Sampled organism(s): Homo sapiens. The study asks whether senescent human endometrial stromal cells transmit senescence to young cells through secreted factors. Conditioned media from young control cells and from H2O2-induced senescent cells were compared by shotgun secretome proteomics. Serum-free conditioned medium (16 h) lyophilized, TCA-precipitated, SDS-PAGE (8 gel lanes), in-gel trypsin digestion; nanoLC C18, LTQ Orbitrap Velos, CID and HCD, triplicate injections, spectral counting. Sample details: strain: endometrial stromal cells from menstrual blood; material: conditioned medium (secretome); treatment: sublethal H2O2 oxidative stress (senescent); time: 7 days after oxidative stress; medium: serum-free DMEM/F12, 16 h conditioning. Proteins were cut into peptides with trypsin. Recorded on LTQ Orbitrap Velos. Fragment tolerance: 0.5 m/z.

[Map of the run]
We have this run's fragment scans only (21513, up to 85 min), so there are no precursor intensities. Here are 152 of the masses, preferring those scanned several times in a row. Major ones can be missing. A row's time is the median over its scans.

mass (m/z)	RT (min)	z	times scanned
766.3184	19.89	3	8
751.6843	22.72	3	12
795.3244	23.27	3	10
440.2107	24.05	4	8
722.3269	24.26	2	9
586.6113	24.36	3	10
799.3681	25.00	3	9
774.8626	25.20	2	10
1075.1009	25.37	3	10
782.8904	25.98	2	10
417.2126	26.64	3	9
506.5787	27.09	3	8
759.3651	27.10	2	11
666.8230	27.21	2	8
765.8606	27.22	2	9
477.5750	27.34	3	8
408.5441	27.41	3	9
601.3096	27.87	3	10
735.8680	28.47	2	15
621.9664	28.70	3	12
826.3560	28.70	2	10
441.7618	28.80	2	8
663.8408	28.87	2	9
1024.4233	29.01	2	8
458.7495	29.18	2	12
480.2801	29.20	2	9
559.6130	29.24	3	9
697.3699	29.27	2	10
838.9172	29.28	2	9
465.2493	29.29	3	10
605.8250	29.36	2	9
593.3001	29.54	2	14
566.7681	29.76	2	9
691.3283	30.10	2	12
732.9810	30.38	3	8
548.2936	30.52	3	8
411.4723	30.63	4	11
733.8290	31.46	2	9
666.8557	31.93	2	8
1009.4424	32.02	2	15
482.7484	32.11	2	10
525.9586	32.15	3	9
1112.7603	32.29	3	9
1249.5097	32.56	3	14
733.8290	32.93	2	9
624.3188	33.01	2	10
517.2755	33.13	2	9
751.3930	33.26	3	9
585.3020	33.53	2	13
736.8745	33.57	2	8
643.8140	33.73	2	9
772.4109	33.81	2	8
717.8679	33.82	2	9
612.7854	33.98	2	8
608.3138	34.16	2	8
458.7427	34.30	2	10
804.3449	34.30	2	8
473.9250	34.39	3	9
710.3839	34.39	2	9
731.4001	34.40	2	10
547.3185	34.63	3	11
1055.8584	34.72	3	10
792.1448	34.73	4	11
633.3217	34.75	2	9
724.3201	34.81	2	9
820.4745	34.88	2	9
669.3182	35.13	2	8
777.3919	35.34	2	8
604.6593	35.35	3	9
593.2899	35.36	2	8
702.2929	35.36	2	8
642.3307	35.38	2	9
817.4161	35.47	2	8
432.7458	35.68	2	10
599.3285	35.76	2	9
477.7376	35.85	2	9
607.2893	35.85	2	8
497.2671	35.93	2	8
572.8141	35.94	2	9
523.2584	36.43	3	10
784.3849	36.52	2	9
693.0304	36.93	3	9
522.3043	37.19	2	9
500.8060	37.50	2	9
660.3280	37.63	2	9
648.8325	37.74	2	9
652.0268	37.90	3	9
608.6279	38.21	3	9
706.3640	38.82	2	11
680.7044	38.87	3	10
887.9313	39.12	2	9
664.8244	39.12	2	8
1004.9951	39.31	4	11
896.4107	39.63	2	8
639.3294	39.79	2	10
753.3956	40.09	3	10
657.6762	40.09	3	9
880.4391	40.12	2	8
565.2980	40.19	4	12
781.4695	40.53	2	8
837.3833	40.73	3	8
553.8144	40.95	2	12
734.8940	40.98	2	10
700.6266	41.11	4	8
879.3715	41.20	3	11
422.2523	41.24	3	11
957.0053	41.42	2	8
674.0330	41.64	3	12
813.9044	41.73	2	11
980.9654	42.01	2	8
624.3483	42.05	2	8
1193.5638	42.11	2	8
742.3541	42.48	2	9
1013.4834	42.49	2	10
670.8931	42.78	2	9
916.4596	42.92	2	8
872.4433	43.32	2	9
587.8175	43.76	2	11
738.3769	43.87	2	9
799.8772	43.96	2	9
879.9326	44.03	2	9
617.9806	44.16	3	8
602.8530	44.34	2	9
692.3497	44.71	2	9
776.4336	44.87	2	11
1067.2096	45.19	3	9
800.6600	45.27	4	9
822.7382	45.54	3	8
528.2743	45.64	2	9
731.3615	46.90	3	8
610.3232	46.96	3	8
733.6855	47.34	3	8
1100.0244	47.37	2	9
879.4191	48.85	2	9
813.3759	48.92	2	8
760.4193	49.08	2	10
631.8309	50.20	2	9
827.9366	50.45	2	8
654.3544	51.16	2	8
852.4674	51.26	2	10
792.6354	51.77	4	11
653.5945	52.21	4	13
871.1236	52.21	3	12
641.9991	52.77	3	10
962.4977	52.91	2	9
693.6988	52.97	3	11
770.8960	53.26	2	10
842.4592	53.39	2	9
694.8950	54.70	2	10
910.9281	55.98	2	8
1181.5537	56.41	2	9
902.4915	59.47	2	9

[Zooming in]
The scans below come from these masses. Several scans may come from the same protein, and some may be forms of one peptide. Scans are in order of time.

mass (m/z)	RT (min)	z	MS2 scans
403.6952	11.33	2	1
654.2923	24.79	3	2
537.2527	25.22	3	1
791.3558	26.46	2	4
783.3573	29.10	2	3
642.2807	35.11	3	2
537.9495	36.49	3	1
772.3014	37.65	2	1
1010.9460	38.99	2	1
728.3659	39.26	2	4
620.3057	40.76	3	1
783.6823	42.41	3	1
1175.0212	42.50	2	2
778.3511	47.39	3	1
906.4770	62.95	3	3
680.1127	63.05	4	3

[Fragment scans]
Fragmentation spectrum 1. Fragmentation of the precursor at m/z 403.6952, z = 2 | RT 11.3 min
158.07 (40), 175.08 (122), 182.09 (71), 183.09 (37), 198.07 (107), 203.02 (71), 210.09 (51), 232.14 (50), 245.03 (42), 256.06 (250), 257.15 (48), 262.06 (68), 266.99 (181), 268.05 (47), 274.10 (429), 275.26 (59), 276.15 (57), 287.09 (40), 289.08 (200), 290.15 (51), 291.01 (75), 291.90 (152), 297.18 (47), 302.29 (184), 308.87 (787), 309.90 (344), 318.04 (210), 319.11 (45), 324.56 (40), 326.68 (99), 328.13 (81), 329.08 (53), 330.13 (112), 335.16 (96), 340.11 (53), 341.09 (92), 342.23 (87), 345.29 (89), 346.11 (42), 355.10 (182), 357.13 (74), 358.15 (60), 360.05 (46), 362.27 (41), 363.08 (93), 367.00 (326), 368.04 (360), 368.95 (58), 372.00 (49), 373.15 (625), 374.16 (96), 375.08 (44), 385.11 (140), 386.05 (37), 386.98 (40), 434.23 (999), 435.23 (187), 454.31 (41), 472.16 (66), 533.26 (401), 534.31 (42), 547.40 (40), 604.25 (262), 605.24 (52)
Peak labels: 335.16 y2 +C[Carbamidomethyl]R | 434.23 y3 +V | 533.26 y4 +V | 604.25 y5 +A | 203.02 b2 +DS | 274.10 b3 +A | 373.15 b4 +V | 472.16 b5 +V | 158.07 y1-NH3 | 256.06 b3-H2O | 355.10 b4-H2O | 454.31 b5-H2O | 175.08 y1 or a2 | 374.16 b4 isotope | 435.23 y3 isotope | 534.31 y4 isotope | 605.24 y5 isotope
Peptide candidates:
1) DSAVVC[Carbamidomethyl]R 0.99

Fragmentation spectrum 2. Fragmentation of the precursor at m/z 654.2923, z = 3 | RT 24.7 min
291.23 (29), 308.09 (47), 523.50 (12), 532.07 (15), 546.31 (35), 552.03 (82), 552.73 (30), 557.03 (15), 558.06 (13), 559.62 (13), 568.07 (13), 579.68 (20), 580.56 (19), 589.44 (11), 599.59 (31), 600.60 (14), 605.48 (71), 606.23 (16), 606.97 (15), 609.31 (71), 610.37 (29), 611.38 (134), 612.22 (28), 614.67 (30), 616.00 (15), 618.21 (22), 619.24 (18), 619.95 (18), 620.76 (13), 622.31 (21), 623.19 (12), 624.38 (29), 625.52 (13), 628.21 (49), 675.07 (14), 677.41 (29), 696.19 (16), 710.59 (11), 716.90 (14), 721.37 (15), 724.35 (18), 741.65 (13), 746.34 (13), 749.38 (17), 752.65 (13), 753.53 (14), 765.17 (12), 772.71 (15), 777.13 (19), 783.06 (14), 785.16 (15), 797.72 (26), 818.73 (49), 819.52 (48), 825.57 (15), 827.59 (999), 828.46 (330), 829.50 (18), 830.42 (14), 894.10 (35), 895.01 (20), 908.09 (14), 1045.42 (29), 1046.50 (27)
Peak labels: 609.31 y4 | 827.59 y13^2 | 552.03 y13^3 | 605.48 y14^3 +C[Carbamidomethyl] | 308.09 b2 +FC[Carbamidomethyl] | 894.10 b14^2 | 610.37 y4 isotope
Peptide candidates:
1) FC[Carbamidomethyl]PARPWGQHDC[Carbamidomethyl]HHR 0.90

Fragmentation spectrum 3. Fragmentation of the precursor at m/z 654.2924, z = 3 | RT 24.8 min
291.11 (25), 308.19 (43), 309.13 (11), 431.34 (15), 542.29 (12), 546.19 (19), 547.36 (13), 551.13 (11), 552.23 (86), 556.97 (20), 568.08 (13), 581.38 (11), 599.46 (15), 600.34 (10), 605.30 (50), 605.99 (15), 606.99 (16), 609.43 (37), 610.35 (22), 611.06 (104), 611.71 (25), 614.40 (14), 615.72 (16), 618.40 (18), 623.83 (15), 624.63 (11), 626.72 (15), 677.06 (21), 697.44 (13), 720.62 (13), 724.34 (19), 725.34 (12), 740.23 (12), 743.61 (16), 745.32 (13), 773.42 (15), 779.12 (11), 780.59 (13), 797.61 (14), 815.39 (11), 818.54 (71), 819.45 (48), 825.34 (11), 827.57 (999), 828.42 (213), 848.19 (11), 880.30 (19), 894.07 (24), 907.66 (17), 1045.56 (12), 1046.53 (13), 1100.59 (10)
The same precursor as scan 2 and at about the same time. The peaks in common include that scan's b2, b14^2, y4, y13^2, y13^3 and y14^3.
Peak labels: 609.43 y4 | 827.57 y13^2 | 552.23 y13^3 | 605.30 y14^3 +C[Carbamidomethyl] | 308.19 b2 +FC[Carbamidomethyl] | 677.06 b11^2 | 894.07 b14^2 +C[Carbamidomethyl]HH | 818.54 y13-H2O^2 | 291.11 b2-NH3
Peptide candidates:
1) FC[Carbamidomethyl]PARPWGQHDC[Carbamidomethyl]HHR 0.99

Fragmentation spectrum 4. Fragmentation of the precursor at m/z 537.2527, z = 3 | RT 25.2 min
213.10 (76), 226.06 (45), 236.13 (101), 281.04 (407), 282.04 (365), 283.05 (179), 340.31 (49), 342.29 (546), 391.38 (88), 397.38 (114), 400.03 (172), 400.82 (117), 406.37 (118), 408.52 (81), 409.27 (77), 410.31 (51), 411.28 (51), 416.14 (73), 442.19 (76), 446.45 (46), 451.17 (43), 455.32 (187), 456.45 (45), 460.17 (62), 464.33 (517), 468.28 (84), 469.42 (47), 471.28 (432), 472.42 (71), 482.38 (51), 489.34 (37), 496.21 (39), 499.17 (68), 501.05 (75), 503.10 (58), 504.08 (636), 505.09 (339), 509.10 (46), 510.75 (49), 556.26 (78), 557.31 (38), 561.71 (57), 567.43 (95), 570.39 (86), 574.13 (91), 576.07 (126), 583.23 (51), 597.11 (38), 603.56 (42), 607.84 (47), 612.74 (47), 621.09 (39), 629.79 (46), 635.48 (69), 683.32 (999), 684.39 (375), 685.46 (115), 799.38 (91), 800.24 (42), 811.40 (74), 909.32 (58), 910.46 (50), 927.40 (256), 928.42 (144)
Peak labels: 471.28 y5 | 236.13 y5^2 | 683.32 y7 +PD | 342.29 y7^2 | 811.40 y8 +Q | 406.37 y8^2 | 576.07 y12^2 | 460.17 b4 | 574.13 b6 +GG | 799.38 b8 +PQ | 400.03 b8^2 | 927.40 b9 +Q | 464.33 b9^2 | 570.39 b11^2 +PD | 397.38 y8-H2O^2 | 442.19 b4-H2O | 499.17 b5-H2O | 556.26 b6-H2O | 391.38 b8-H2O^2 | 455.32 b9-H2O^2 | 472.42 y5 isotope | 557.31 b6-H2O isotope | 800.24 b8 isotope | 928.42 b9 isotope
Peptide candidates:
1) ELGC[Carbamidomethyl]GGPQQPDPAAGR 0.90

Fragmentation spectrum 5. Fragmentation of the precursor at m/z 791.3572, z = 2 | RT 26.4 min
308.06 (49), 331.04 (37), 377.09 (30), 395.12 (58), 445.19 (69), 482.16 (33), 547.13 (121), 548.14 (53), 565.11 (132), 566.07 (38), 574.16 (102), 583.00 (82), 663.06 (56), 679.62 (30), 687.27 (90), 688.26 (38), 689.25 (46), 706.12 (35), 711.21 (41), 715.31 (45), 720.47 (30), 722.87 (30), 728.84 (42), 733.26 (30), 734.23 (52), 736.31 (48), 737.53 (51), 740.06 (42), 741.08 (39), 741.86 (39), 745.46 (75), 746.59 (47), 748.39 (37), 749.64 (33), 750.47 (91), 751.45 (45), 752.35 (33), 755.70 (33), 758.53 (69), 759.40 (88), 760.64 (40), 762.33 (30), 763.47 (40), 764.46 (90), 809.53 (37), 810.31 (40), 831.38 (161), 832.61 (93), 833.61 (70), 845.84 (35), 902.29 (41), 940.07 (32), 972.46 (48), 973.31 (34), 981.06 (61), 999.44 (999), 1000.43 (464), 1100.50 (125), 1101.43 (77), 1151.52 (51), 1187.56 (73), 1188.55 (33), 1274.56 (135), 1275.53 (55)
Peak labels: 445.19 y4 | 574.16 y5 +E | 687.27 y6 +I | 831.38 y8 +GS | 999.44 y10 +PA | 1100.50 y11 +T | 1187.56 y12 +S | 1274.56 y13 +S | 308.06 b2 +C[Carbamidomethyl]M[Oxidation] | 395.12 b3 +S | 482.16 b4 +S | 583.00 b5 +T | 377.09 b3-H2O | 565.11 b5-H2O | 733.26 b7-H2O | 566.07 b5-H2O isotope | 688.26 y6 isotope | 1000.43 y10 isotope | 1101.43 y11 isotope | 1188.55 y12 isotope | 1275.53 y13 isotope
Peptide candidates:
1) C[Carbamidomethyl]M[Oxidation]SSTPAGSIEAQAR 0.99

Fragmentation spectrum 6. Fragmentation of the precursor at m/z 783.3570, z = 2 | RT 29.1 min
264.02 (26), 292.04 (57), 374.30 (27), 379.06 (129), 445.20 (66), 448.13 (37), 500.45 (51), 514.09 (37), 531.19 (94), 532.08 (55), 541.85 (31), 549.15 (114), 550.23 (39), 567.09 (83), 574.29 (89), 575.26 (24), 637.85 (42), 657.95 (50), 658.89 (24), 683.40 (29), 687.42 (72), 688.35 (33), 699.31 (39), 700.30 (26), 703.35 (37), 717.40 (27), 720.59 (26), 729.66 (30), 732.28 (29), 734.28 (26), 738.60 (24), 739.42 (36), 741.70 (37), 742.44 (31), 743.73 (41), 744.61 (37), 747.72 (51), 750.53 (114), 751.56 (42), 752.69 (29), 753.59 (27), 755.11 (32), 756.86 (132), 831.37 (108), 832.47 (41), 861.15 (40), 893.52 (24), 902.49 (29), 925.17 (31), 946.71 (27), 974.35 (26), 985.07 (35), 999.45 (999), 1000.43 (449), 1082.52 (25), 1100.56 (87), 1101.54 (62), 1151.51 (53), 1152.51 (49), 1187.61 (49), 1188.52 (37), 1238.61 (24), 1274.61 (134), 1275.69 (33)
Compared with scan 5, this peptide measures about 16.00 Da lighter. The peaks in common include that scan's y4, y5, y6, y8, y10, y11, y12 and y13. Shifted by that mass: scan 5's b2 to 292.04, b3 to 379.06, b5 to 567.09.
Peak labels: 374.30 y3 +QAR | 445.20 y4 +A | 574.29 y5 +E | 687.42 y6 +I | 831.37 y8 +GS | 902.49 y9 +A | 999.45 y10 +P | 1100.56 y11 +T | 1187.61 y12 +S | 1274.61 y13 +S | 637.85 y13^2 | 703.35 y14^2 +M | 292.04 b2 +C[Carbamidomethyl]M | 379.06 b3 +S | 567.09 b5 +ST | 1082.52 y11-H2O | 448.13 b4-H2O | 549.15 b5-H2O | 974.35 b10-H2O | 264.02 a2 | 550.23 b5-H2O isotope | 575.26 y5 isotope | 688.35 y6 isotope | 832.47 y8 isotope | 1000.43 y10 isotope | 1101.54 y11 isotope | 1188.52 y12 isotope | 1275.69 y13 isotope
Peptide candidates:
1) C[Carbamidomethyl]MSSTPAGSIEAQAR 0.99

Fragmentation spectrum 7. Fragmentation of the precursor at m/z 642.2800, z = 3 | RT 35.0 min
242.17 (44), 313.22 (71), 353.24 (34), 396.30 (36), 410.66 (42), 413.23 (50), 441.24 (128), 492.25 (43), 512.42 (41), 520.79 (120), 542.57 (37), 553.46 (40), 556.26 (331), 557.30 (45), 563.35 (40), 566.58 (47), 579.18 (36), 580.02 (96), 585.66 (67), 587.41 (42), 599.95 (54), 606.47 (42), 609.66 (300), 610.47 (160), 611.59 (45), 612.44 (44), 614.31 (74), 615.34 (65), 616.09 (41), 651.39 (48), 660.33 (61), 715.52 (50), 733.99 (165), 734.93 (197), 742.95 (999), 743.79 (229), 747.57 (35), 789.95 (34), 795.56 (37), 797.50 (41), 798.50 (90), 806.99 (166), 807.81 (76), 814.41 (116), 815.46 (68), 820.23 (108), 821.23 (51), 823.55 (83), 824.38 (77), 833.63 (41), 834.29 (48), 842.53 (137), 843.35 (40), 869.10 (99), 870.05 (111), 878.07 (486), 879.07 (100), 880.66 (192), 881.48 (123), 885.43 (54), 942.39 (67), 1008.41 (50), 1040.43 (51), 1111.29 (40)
Peak labels: 660.33 y5 | 820.23 y6 +C[Carbamidomethyl] | 1040.43 y8 +GY | 520.79 y8^2 | 1111.29 y9 +A | 556.26 y9^2 | 742.95 y12^2 +PLY | 806.99 y13^2 +Q | 842.53 y14^2 +A | 878.07 y15^2 +A | 242.17 b3 +GIA | 313.22 b4 +A | 441.24 b5 +Q | 651.39 b7 +PL | 814.41 b8 +Y | 885.43 b9 +A | 942.39 b10 +G | 553.46 b11^2 +Y | 823.55 b15^2 | 880.66 b16^2 +N | 733.99 y12-H2O^2 | 869.10 y15-H2O^2 | 815.46 b8 isotope | 821.23 y6 isotope
Peptide candidates:
1) GIAAQPLYAGYC[Carbamidomethyl]NHENM[Oxidation] 0.99

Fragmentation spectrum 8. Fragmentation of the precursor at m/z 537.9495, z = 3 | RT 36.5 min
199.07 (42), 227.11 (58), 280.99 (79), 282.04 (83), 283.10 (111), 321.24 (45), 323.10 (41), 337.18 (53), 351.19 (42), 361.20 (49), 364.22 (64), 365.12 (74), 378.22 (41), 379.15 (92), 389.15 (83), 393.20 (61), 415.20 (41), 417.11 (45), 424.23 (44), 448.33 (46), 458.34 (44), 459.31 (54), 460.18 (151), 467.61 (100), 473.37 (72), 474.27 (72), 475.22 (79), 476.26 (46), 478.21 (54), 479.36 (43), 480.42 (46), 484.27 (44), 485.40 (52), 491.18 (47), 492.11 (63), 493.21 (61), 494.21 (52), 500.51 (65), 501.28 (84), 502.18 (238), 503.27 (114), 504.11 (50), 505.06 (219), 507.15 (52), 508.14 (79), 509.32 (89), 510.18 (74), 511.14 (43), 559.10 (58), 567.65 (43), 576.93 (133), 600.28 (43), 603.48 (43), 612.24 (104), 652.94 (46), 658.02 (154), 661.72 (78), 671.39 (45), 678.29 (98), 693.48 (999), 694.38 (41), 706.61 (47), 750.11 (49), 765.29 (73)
Peak labels: 389.15 y3 +VDR | 460.18 y4 +A | 678.29 y6 +FA | 765.29 y7 +S | 467.61 b9^2 | 576.93 b11^2 +FA | 612.24 b12^2 +A
Peptide candidates:
1) RFAQGSSLSFAAVDR 0.99

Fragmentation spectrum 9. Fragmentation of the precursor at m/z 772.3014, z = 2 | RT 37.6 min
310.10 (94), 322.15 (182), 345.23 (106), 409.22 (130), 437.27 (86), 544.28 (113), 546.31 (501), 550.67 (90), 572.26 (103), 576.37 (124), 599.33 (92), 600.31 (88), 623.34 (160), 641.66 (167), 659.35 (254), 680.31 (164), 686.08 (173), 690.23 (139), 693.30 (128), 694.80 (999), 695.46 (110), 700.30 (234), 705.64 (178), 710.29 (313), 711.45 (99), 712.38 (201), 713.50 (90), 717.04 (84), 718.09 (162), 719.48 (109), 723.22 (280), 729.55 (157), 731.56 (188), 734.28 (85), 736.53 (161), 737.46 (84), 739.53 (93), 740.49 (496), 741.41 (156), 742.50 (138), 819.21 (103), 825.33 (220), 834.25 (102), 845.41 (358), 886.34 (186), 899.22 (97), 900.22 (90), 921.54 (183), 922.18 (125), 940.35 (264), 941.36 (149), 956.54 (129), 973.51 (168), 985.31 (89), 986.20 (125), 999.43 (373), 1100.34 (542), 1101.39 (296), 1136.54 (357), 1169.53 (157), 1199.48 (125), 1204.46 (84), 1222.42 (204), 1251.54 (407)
Peak labels: 322.15 y2 +M[Oxidation]R | 437.27 y3 +D | 623.34 y4 +W | 710.29 y5 +S | 825.33 y6 +D | 940.35 y7 +D | 1100.34 y8 +C[Carbamidomethyl] | 550.67 y8^2 | 1199.48 y9 +V | 345.23 b3 +WGT | 834.25 b7 | 1222.42 b10 +SWD | 693.30 y5-NH3 | 1204.46 b10-H2O | 711.45 y5 isotope | 941.36 y7 isotope | 1101.39 y8 isotope
Peptide candidates:
1) WGTVC[Carbamidomethyl]DDSWDM[Oxidation]R 0.99

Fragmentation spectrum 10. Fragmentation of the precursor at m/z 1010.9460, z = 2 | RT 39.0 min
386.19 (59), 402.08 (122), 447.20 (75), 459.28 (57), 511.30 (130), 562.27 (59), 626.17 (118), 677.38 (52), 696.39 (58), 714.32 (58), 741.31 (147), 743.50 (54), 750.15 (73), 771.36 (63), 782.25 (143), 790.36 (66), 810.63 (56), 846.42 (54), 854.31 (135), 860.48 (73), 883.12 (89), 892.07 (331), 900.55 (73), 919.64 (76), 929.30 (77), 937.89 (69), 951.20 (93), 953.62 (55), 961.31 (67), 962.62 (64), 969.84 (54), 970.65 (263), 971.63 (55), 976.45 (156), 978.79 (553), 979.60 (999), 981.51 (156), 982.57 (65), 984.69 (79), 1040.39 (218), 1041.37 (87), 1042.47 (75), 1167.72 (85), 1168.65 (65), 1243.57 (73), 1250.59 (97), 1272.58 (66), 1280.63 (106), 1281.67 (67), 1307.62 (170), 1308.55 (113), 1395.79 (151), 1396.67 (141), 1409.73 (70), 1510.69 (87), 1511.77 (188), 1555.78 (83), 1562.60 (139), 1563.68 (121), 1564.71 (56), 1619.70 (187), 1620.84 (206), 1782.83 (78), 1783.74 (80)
Peak labels: 511.30 y4 | 626.17 y5 +D | 741.31 y6 +D | 854.31 y7 +L | 1040.39 y8 +W | 1250.59 y10 +PI | 1307.62 y11 +G | 1562.60 y14 +PGT | 782.25 y14^2 | 1619.70 y15 +G | 1782.83 y16 +Y | 892.07 y16^2 | 402.08 b3 +THY | 459.28 b4 +G | 714.32 b7 +PGT | 771.36 b8 +G | 981.51 b10 +PI | 1280.63 b12 +WL | 1395.79 b13 +D | 1510.69 b14 +D | 937.89 b17^2 +M[Oxidation]GC[Carbamidomethyl] | 883.12 y16-H2O^2 | 696.39 b7-H2O | 982.57 b10 isotope | 1041.37 y8 isotope | 1281.67 b12 isotope | 1308.55 y11 isotope | 1396.67 b13 isotope | 1563.68 y14 isotope | 1620.84 y15 isotope | 1783.74 y16 isotope
Peptide candidates:
1) THYGPGTGPIWLDDM[Oxidation]GC[Carbamidomethyl]K 0.99

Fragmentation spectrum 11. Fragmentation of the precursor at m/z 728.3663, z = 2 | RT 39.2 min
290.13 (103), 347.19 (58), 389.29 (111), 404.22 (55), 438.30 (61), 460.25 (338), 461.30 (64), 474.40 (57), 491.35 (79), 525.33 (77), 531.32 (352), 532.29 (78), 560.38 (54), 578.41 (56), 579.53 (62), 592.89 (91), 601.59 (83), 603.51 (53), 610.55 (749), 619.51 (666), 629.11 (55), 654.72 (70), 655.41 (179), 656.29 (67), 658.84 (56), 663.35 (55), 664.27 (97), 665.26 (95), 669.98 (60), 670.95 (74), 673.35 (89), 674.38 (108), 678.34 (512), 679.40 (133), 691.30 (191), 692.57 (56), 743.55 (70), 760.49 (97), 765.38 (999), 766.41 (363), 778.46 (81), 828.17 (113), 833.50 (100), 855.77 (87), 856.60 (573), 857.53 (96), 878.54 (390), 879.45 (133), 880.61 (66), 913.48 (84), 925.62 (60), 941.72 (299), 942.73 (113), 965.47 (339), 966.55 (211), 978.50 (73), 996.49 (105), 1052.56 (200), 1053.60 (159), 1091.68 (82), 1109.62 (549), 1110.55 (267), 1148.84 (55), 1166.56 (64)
Against scan 8, this peptide measures about 156.11 Da lighter. The peaks in common include scan 8's y3, y4, y6 and y7.
Peak labels: 290.13 y2 +DR | 389.29 y3 +V | 460.25 y4 +A | 531.32 y5 +A | 678.34 y6 +F | 765.38 y7 +S | 878.54 y8 +L | 965.47 y9 +S | 1052.56 y10 +S | 1109.62 y11 +G | 619.51 y12^2 +Q | 347.19 b3 +FAQ | 404.22 b4 +G | 491.35 b5 +S | 578.41 b6 +S | 691.30 b7 +L | 778.46 b8 +S | 996.49 b10 +FA | 1166.56 b12 +AV | 560.38 b6-H2O | 673.35 b7-H2O | 674.38 b7-NH3 | 978.50 b10-H2O | 663.35 a7 | 461.30 y4 isotope | 532.29 y5 isotope | 679.40 y6 isotope | 766.41 y7 isotope | 879.45 y8 isotope | 966.55 y9 isotope | 1053.60 y10 isotope | 1110.55 y11 isotope
Peptide candidates:
1) FAQGSSLSFAAVDR 0.99

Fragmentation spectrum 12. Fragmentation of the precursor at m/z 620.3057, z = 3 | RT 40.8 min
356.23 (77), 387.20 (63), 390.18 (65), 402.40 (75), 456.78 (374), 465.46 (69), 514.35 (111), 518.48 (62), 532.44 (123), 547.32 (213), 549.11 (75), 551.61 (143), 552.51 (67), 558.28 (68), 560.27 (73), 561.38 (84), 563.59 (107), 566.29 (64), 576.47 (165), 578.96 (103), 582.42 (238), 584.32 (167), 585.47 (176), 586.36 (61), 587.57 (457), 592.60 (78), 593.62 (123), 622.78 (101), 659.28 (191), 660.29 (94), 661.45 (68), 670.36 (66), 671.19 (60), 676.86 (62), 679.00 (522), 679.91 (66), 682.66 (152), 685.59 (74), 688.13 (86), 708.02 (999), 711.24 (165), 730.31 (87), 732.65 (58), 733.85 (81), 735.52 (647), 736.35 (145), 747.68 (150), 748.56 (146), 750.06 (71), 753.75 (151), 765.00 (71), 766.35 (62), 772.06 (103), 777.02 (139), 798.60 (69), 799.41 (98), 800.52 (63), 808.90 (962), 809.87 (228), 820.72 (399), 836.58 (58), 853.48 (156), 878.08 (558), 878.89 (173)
Peak labels: 456.78 y7^2 | 514.35 y8^2 +D | 578.96 y9^2 +E | 622.78 y10^2 +S | 679.00 y11^2 +I | 735.52 y12^2 +L | 808.90 y13^2 +M[Oxidation] | 390.18 b3 +NQM[Oxidation] | 733.85 b12^2
Peptide candidates:
1) NQM[Oxidation]LISEDSRFEVFK 0.99

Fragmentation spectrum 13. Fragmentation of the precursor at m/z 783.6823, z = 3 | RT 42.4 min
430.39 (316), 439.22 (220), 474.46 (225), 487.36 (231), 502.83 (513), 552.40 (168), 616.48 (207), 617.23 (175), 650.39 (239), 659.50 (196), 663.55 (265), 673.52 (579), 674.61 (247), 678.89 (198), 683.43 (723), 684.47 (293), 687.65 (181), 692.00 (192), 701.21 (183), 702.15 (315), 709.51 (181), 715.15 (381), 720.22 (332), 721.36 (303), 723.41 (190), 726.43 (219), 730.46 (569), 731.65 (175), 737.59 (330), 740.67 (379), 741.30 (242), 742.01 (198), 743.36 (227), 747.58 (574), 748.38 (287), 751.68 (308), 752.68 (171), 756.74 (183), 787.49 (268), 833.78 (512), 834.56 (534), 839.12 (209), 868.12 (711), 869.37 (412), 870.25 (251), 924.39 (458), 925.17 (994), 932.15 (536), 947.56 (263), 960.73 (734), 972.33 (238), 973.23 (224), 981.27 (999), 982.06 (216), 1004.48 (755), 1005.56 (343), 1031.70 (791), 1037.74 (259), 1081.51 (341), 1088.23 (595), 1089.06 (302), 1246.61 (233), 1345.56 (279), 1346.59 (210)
Peak labels: 616.48 y5 | 730.46 y7 +GG | 787.49 y8 +G | 947.56 y9 +C[Carbamidomethyl] | 474.46 y9^2 | 1004.48 y10 +G | 502.83 y10^2 | 552.40 y11^2 +V | 740.67 y14^2 +M[Oxidation]DD | 833.78 y15^2 +W | 960.73 y18^2 +GPV | 430.39 b5 | 683.43 b8 +GPV | 1246.61 b12 | 1345.56 b13 +V | 702.15 b14^2 +G | 839.12 b17^2 +C[Carbamidomethyl]GG | 1031.70 b21^2 | 1088.23 b22^2 +L | 487.36 y4 or b6 | 673.52 y6 or b13^2 | 932.15 y17^2 or b19^2 | 684.47 b8 isotope | 731.65 y7 isotope | 1005.56 y10 isotope | 1346.59 b13 isotope
Peptide candidates:
1) FGPGAGPVWM[Oxidation]DDVGC[Carbamidomethyl]GGGEQALR 0.99

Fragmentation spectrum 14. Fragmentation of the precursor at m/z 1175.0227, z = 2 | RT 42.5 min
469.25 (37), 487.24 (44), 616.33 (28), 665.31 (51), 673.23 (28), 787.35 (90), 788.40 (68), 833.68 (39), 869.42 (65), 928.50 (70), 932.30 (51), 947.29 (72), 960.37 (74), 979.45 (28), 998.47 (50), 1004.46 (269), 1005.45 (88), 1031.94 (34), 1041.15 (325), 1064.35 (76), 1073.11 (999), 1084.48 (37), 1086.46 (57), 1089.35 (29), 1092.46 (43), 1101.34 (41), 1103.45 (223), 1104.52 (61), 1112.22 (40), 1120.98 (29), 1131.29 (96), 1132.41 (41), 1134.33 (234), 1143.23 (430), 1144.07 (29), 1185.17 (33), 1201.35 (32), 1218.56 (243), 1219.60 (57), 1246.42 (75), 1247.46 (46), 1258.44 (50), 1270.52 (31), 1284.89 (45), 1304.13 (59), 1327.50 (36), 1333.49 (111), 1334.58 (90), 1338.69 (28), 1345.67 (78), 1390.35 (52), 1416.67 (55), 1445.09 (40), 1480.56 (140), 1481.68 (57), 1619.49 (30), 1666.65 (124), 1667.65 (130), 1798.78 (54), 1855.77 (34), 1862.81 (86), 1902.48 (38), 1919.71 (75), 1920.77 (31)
The same neutral mass as scan 13, at another charge and at about the same time. Shared peaks include scan 13's b12, b13, y5, y8, y9, y10 and y18^2.
Peak labels: 616.33 y5 | 673.23 y6 +G | 787.35 y8 +GG | 947.29 y9 +C[Carbamidomethyl] | 1004.46 y10 +G | 1103.45 y11 +V | 1218.56 y12 +D | 1333.49 y13 +D | 1480.56 y14 +M[Oxidation] | 1666.65 y15 +W | 1862.81 y17 +PV | 1919.71 y18 +G | 960.37 y18^2 | 1073.11 y21^2 +PGA | 1101.34 y22^2 +G | 869.42 b9 | 1131.29 b11 +M[Oxidation]D | 1246.42 b12 +D | 1345.67 b13 +V | 1619.49 b16 +GC[Carbamidomethyl]G | 1086.46 y11-NH3 | 1092.46 y22-H2O^2 | 665.31 b8-H2O | 998.47 b10-H2O | 1327.50 b13-H2O | 1005.45 y10 isotope | 1104.52 y11 isotope | 1132.41 b11 isotope | 1219.60 y12 isotope | 1247.46 b12 isotope | 1334.58 y13 isotope | 1481.68 y14 isotope | 1667.65 y15 isotope | 1920.77 y18 isotope
Peptide candidates:
1) FGPGAGPVWM[Oxidation]DDVGC[Carbamidomethyl]GGGEQALR 0.99

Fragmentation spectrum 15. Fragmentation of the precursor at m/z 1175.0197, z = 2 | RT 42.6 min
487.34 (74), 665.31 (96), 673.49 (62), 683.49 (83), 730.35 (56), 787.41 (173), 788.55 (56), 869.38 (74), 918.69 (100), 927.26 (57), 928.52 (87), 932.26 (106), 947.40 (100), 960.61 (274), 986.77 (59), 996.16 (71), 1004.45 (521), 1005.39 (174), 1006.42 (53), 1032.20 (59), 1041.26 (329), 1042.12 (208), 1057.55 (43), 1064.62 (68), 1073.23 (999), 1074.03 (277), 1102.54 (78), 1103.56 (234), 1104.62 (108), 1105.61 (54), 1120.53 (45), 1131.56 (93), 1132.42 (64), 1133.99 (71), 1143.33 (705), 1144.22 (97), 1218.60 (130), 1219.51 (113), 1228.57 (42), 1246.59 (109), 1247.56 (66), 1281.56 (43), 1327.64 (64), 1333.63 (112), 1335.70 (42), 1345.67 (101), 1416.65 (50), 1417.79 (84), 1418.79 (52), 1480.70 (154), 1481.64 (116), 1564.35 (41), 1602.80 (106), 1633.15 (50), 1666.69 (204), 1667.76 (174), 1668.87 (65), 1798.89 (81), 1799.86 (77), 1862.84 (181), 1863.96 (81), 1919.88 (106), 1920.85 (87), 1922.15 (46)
The same neutral mass as scan 13, in a different charge state and at about the same time. Shared peaks include scan 13's b8, b12, b13, y7, y8, y9, y10 and y18^2.
Peak labels: 673.49 y6 | 730.35 y7 +G | 787.41 y8 +G | 947.40 y9 +C[Carbamidomethyl] | 1004.45 y10 +G | 1103.56 y11 +V | 1218.60 y12 +D | 1333.63 y13 +D | 1480.70 y14 +M[Oxidation] | 1666.69 y15 +W | 932.26 y17^2 +PV | 1919.88 y18 +G | 960.61 y18^2 | 996.16 y19^2 +A | 1073.23 y21^2 +PG | 683.49 b8 | 869.38 b9 +W | 1131.56 b11 +M[Oxidation]D | 1246.59 b12 +D | 1345.67 b13 +V | 665.31 b8-H2O | 1228.57 b12-H2O | 1327.64 b13-H2O | 1862.84 y17 or b19 | 788.55 y8 isotope | 1005.39 y10 isotope | 1104.62 y11 isotope | 1132.42 b11 isotope | 1219.51 y12 isotope | 1247.56 b12 isotope | 1481.64 y14 isotope | 1667.76 y15 isotope | 1920.85 y18 isotope
Peptide candidates:
1) FGPGAGPVWM[Oxidation]DDVGC[Carbamidomethyl]GGGEQALR 0.99

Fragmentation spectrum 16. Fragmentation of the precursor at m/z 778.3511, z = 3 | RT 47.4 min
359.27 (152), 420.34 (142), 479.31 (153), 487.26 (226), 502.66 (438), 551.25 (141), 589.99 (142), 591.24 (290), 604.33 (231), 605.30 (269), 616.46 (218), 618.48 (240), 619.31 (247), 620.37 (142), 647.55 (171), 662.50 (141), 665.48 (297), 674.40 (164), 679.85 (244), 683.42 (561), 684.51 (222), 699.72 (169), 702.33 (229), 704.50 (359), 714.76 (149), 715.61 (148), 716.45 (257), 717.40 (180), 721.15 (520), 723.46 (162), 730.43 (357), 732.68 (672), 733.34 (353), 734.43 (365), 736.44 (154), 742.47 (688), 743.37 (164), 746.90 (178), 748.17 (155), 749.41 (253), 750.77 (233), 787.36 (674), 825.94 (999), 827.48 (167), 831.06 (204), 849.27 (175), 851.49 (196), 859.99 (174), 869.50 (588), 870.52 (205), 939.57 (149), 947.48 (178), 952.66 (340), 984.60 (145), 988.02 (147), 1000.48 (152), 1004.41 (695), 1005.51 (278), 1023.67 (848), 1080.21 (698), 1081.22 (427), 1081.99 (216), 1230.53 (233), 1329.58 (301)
Against scan 15, the neutral mass is about 15.99 Da lighter. The peaks in common include scan 15's b8, b9, y7, y8, y9 and y10. Moved by the same mass, divided by the ion's charge: that scan's b12 to 1230.53, b13 to 1329.58, y18^2 to 952.66.
Peak labels: 616.46 y5 | 730.43 y7 +GG | 787.36 y8 +G | 947.48 y9 +C[Carbamidomethyl] | 1004.41 y10 +G | 502.66 y10^2 | 732.68 y14^2 | 825.94 y15^2 +W | 952.66 y18^2 +GPV | 683.42 b8 | 869.50 b9 +W | 1000.48 b10 +M | 1230.53 b12 +DD | 1329.58 b13 +V | 831.06 b17^2 | 1023.67 b21^2 | 1080.21 b22^2 +L | 851.49 b9-H2O | 359.27 y3 or b4 | 487.26 y4 or b6 | 665.48 b13^2 or b8-H2O | 988.02 y19^2 or b20^2 | 684.51 b8 isotope | 870.52 b9 isotope | 1005.51 y10 isotope
Peptide candidates:
1) FGPGAGPVWMDDVGC[Carbamidomethyl]GGGEQALR 0.99

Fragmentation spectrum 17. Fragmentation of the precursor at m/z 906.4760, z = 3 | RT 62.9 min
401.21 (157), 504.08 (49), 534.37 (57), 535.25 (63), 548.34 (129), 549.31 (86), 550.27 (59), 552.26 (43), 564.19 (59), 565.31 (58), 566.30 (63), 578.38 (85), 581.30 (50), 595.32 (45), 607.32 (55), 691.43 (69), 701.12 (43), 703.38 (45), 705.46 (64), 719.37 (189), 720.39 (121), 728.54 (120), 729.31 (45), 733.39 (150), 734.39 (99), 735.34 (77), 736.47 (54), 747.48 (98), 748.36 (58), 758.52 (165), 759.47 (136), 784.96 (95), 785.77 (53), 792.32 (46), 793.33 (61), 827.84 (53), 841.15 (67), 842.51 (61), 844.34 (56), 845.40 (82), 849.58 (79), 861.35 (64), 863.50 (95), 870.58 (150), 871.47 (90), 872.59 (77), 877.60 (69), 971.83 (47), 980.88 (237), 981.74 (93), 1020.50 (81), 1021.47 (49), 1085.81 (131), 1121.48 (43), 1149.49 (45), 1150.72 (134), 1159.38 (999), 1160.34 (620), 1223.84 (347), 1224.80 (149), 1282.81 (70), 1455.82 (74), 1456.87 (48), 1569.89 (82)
Peak labels: 401.21 y3 +EPR | 548.34 y4 +F | 758.52 y6 +PL | 1020.50 y8 +DM[Oxidation] | 1149.49 y9 +E | 747.48 y19^3 | 1455.82 b14 | 728.54 b14^2 | 784.96 b15^2 +I | 980.88 b18^2 +EDM[Oxidation] | 1085.81 b20^2 +PL | 1159.38 b21^2 +F | 1223.84 b22^2 +E | 719.37 b14-H2O^2 | 1021.47 y8 isotope | 1456.87 b14 isotope
Peptide candidates:
1) GPPIILEATLHLAEIEDM[Oxidation]PLFEPR 0.90

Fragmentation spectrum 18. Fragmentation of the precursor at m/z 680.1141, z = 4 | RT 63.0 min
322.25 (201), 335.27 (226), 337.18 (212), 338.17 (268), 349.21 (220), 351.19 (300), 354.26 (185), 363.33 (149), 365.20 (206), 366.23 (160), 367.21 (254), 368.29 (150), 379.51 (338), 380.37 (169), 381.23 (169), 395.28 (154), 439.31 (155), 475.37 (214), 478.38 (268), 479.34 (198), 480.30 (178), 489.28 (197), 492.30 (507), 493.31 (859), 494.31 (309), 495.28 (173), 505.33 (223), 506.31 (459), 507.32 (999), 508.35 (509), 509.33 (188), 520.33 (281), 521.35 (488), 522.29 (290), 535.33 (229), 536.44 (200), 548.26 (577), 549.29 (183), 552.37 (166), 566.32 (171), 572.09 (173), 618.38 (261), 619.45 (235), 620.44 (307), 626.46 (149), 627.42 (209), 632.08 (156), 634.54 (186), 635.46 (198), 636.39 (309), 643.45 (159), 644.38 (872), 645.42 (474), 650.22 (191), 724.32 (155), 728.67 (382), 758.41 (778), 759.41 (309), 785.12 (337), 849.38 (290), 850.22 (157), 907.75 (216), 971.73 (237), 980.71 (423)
Same neutral mass as scan 17, in a different charge state and at about the same time. Recurring here: scan 17's b14^2, b15^2, b18^2, y4 and y6.
Peak labels: 548.26 y4 | 758.41 y6 +PL | 365.20 b4 | 478.38 b5 +I | 728.67 b14^2 | 785.12 b15^2 +I | 980.71 b18^2 +EDM[Oxidation] | 849.38 b16^2 or y22-H2O^3 | 549.29 y4 isotope | 759.41 y6 isotope
Peptide candidates:
1) GPPIILEATLHLAEIEDM[Oxidation]PLFEPR 0.90

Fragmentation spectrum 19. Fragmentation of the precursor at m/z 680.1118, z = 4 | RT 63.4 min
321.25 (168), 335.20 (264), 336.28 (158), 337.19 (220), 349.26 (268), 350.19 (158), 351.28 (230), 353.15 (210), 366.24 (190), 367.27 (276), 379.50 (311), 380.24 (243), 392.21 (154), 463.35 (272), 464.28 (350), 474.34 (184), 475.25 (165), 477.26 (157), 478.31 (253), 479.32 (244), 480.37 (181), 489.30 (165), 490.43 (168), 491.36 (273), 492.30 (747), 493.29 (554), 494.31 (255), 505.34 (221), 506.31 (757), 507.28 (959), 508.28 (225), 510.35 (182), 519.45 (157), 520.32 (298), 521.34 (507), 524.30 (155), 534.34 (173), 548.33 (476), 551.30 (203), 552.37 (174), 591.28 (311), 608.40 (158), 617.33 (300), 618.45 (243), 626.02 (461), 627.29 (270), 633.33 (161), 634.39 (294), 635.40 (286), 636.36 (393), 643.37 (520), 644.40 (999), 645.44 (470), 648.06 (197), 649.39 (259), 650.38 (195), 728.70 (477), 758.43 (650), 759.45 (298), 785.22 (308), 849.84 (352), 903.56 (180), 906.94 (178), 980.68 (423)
Same precursor as scan 18 and at about the same time. Recurring here: that scan's b5, b14^2, b18^2, y4 and y6.
Peak labels: 548.33 y4 | 758.43 y6 +PL | 478.31 b5 | 591.28 b6 +L | 728.70 b14^2 | 849.84 b16^2 +IE | 906.94 b17^2 +D | 980.68 b18^2 +M[Oxidation] | 643.37 y16^3 or y5-H2O | 785.22 b15^2 or y20^3 | 759.45 y6 isotope
Peptide candidates:
1) GPPIILEATLHLAEIEDM[Oxidation]PLFEPR 0.90

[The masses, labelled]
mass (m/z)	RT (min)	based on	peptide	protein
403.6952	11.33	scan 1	DSAVVC[Carbamidomethyl]R	SSC5D
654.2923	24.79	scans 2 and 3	FC[Carbamidomethyl]PARPWGQHDC[Carbamidomethyl]HHR	SSC5D
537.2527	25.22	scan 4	ELGC[Carbamidomethyl]GGPQQPDPAAGR	SSC5D
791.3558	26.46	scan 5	C[Carbamidomethyl]M[Oxidation]SSTPAGSIEAQAR	PTK7
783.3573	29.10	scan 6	C[Carbamidomethyl]MSSTPAGSIEAQAR	PTK7
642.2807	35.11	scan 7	GIAAQPLYAGYC[Carbamidomethyl]NHENM[Oxidation]	HEXB
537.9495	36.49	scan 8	RFAQGSSLSFAAVDR	PTK7
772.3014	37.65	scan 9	WGTVC[Carbamidomethyl]DDSWDM[Oxidation]R	SSC5D
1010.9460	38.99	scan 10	THYGPGTGPIWLDDM[Oxidation]GC[Carbamidomethyl]K	SSC5D
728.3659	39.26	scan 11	FAQGSSLSFAAVDR	PTK7
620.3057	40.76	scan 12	NQM[Oxidation]LISEDSRFEVFK	PTK7
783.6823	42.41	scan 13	FGPGAGPVWM[Oxidation]DDVGC[Carbamidomethyl]GGGEQALR	SSC5D
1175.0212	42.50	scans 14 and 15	FGPGAGPVWM[Oxidation]DDVGC[Carbamidomethyl]GGGEQALR	SSC5D
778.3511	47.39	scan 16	FGPGAGPVWMDDVGC[Carbamidomethyl]GGGEQALR	SSC5D
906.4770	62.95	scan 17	GPPIILEATLHLAEIEDM[Oxidation]PLFEPR	PTK7
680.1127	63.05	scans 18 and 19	GPPIILEATLHLAEIEDM[Oxidation]PLFEPR	PTK7

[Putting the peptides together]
- Scans 1, 2, 3, 4, 9, 10, 13, 14, 15 and 16: 6 peptides of Soluble scavenger receptor cysteine-rich domain-containing protein SSC5D (SSC5D, A1L4H1). These scans cover residues 253-275, 382-396, 488-522 and 825-842 of its 1573 residues.
- Scans 5, 6, 8, 11, 12, 17, 18 and 19: 5 peptides of Inactive tyrosine-protein kinase 7 (PTK7, Q13308). These scans cover residues 78-92, 308-331, 448-462 and 481-495 of its 1070 residues.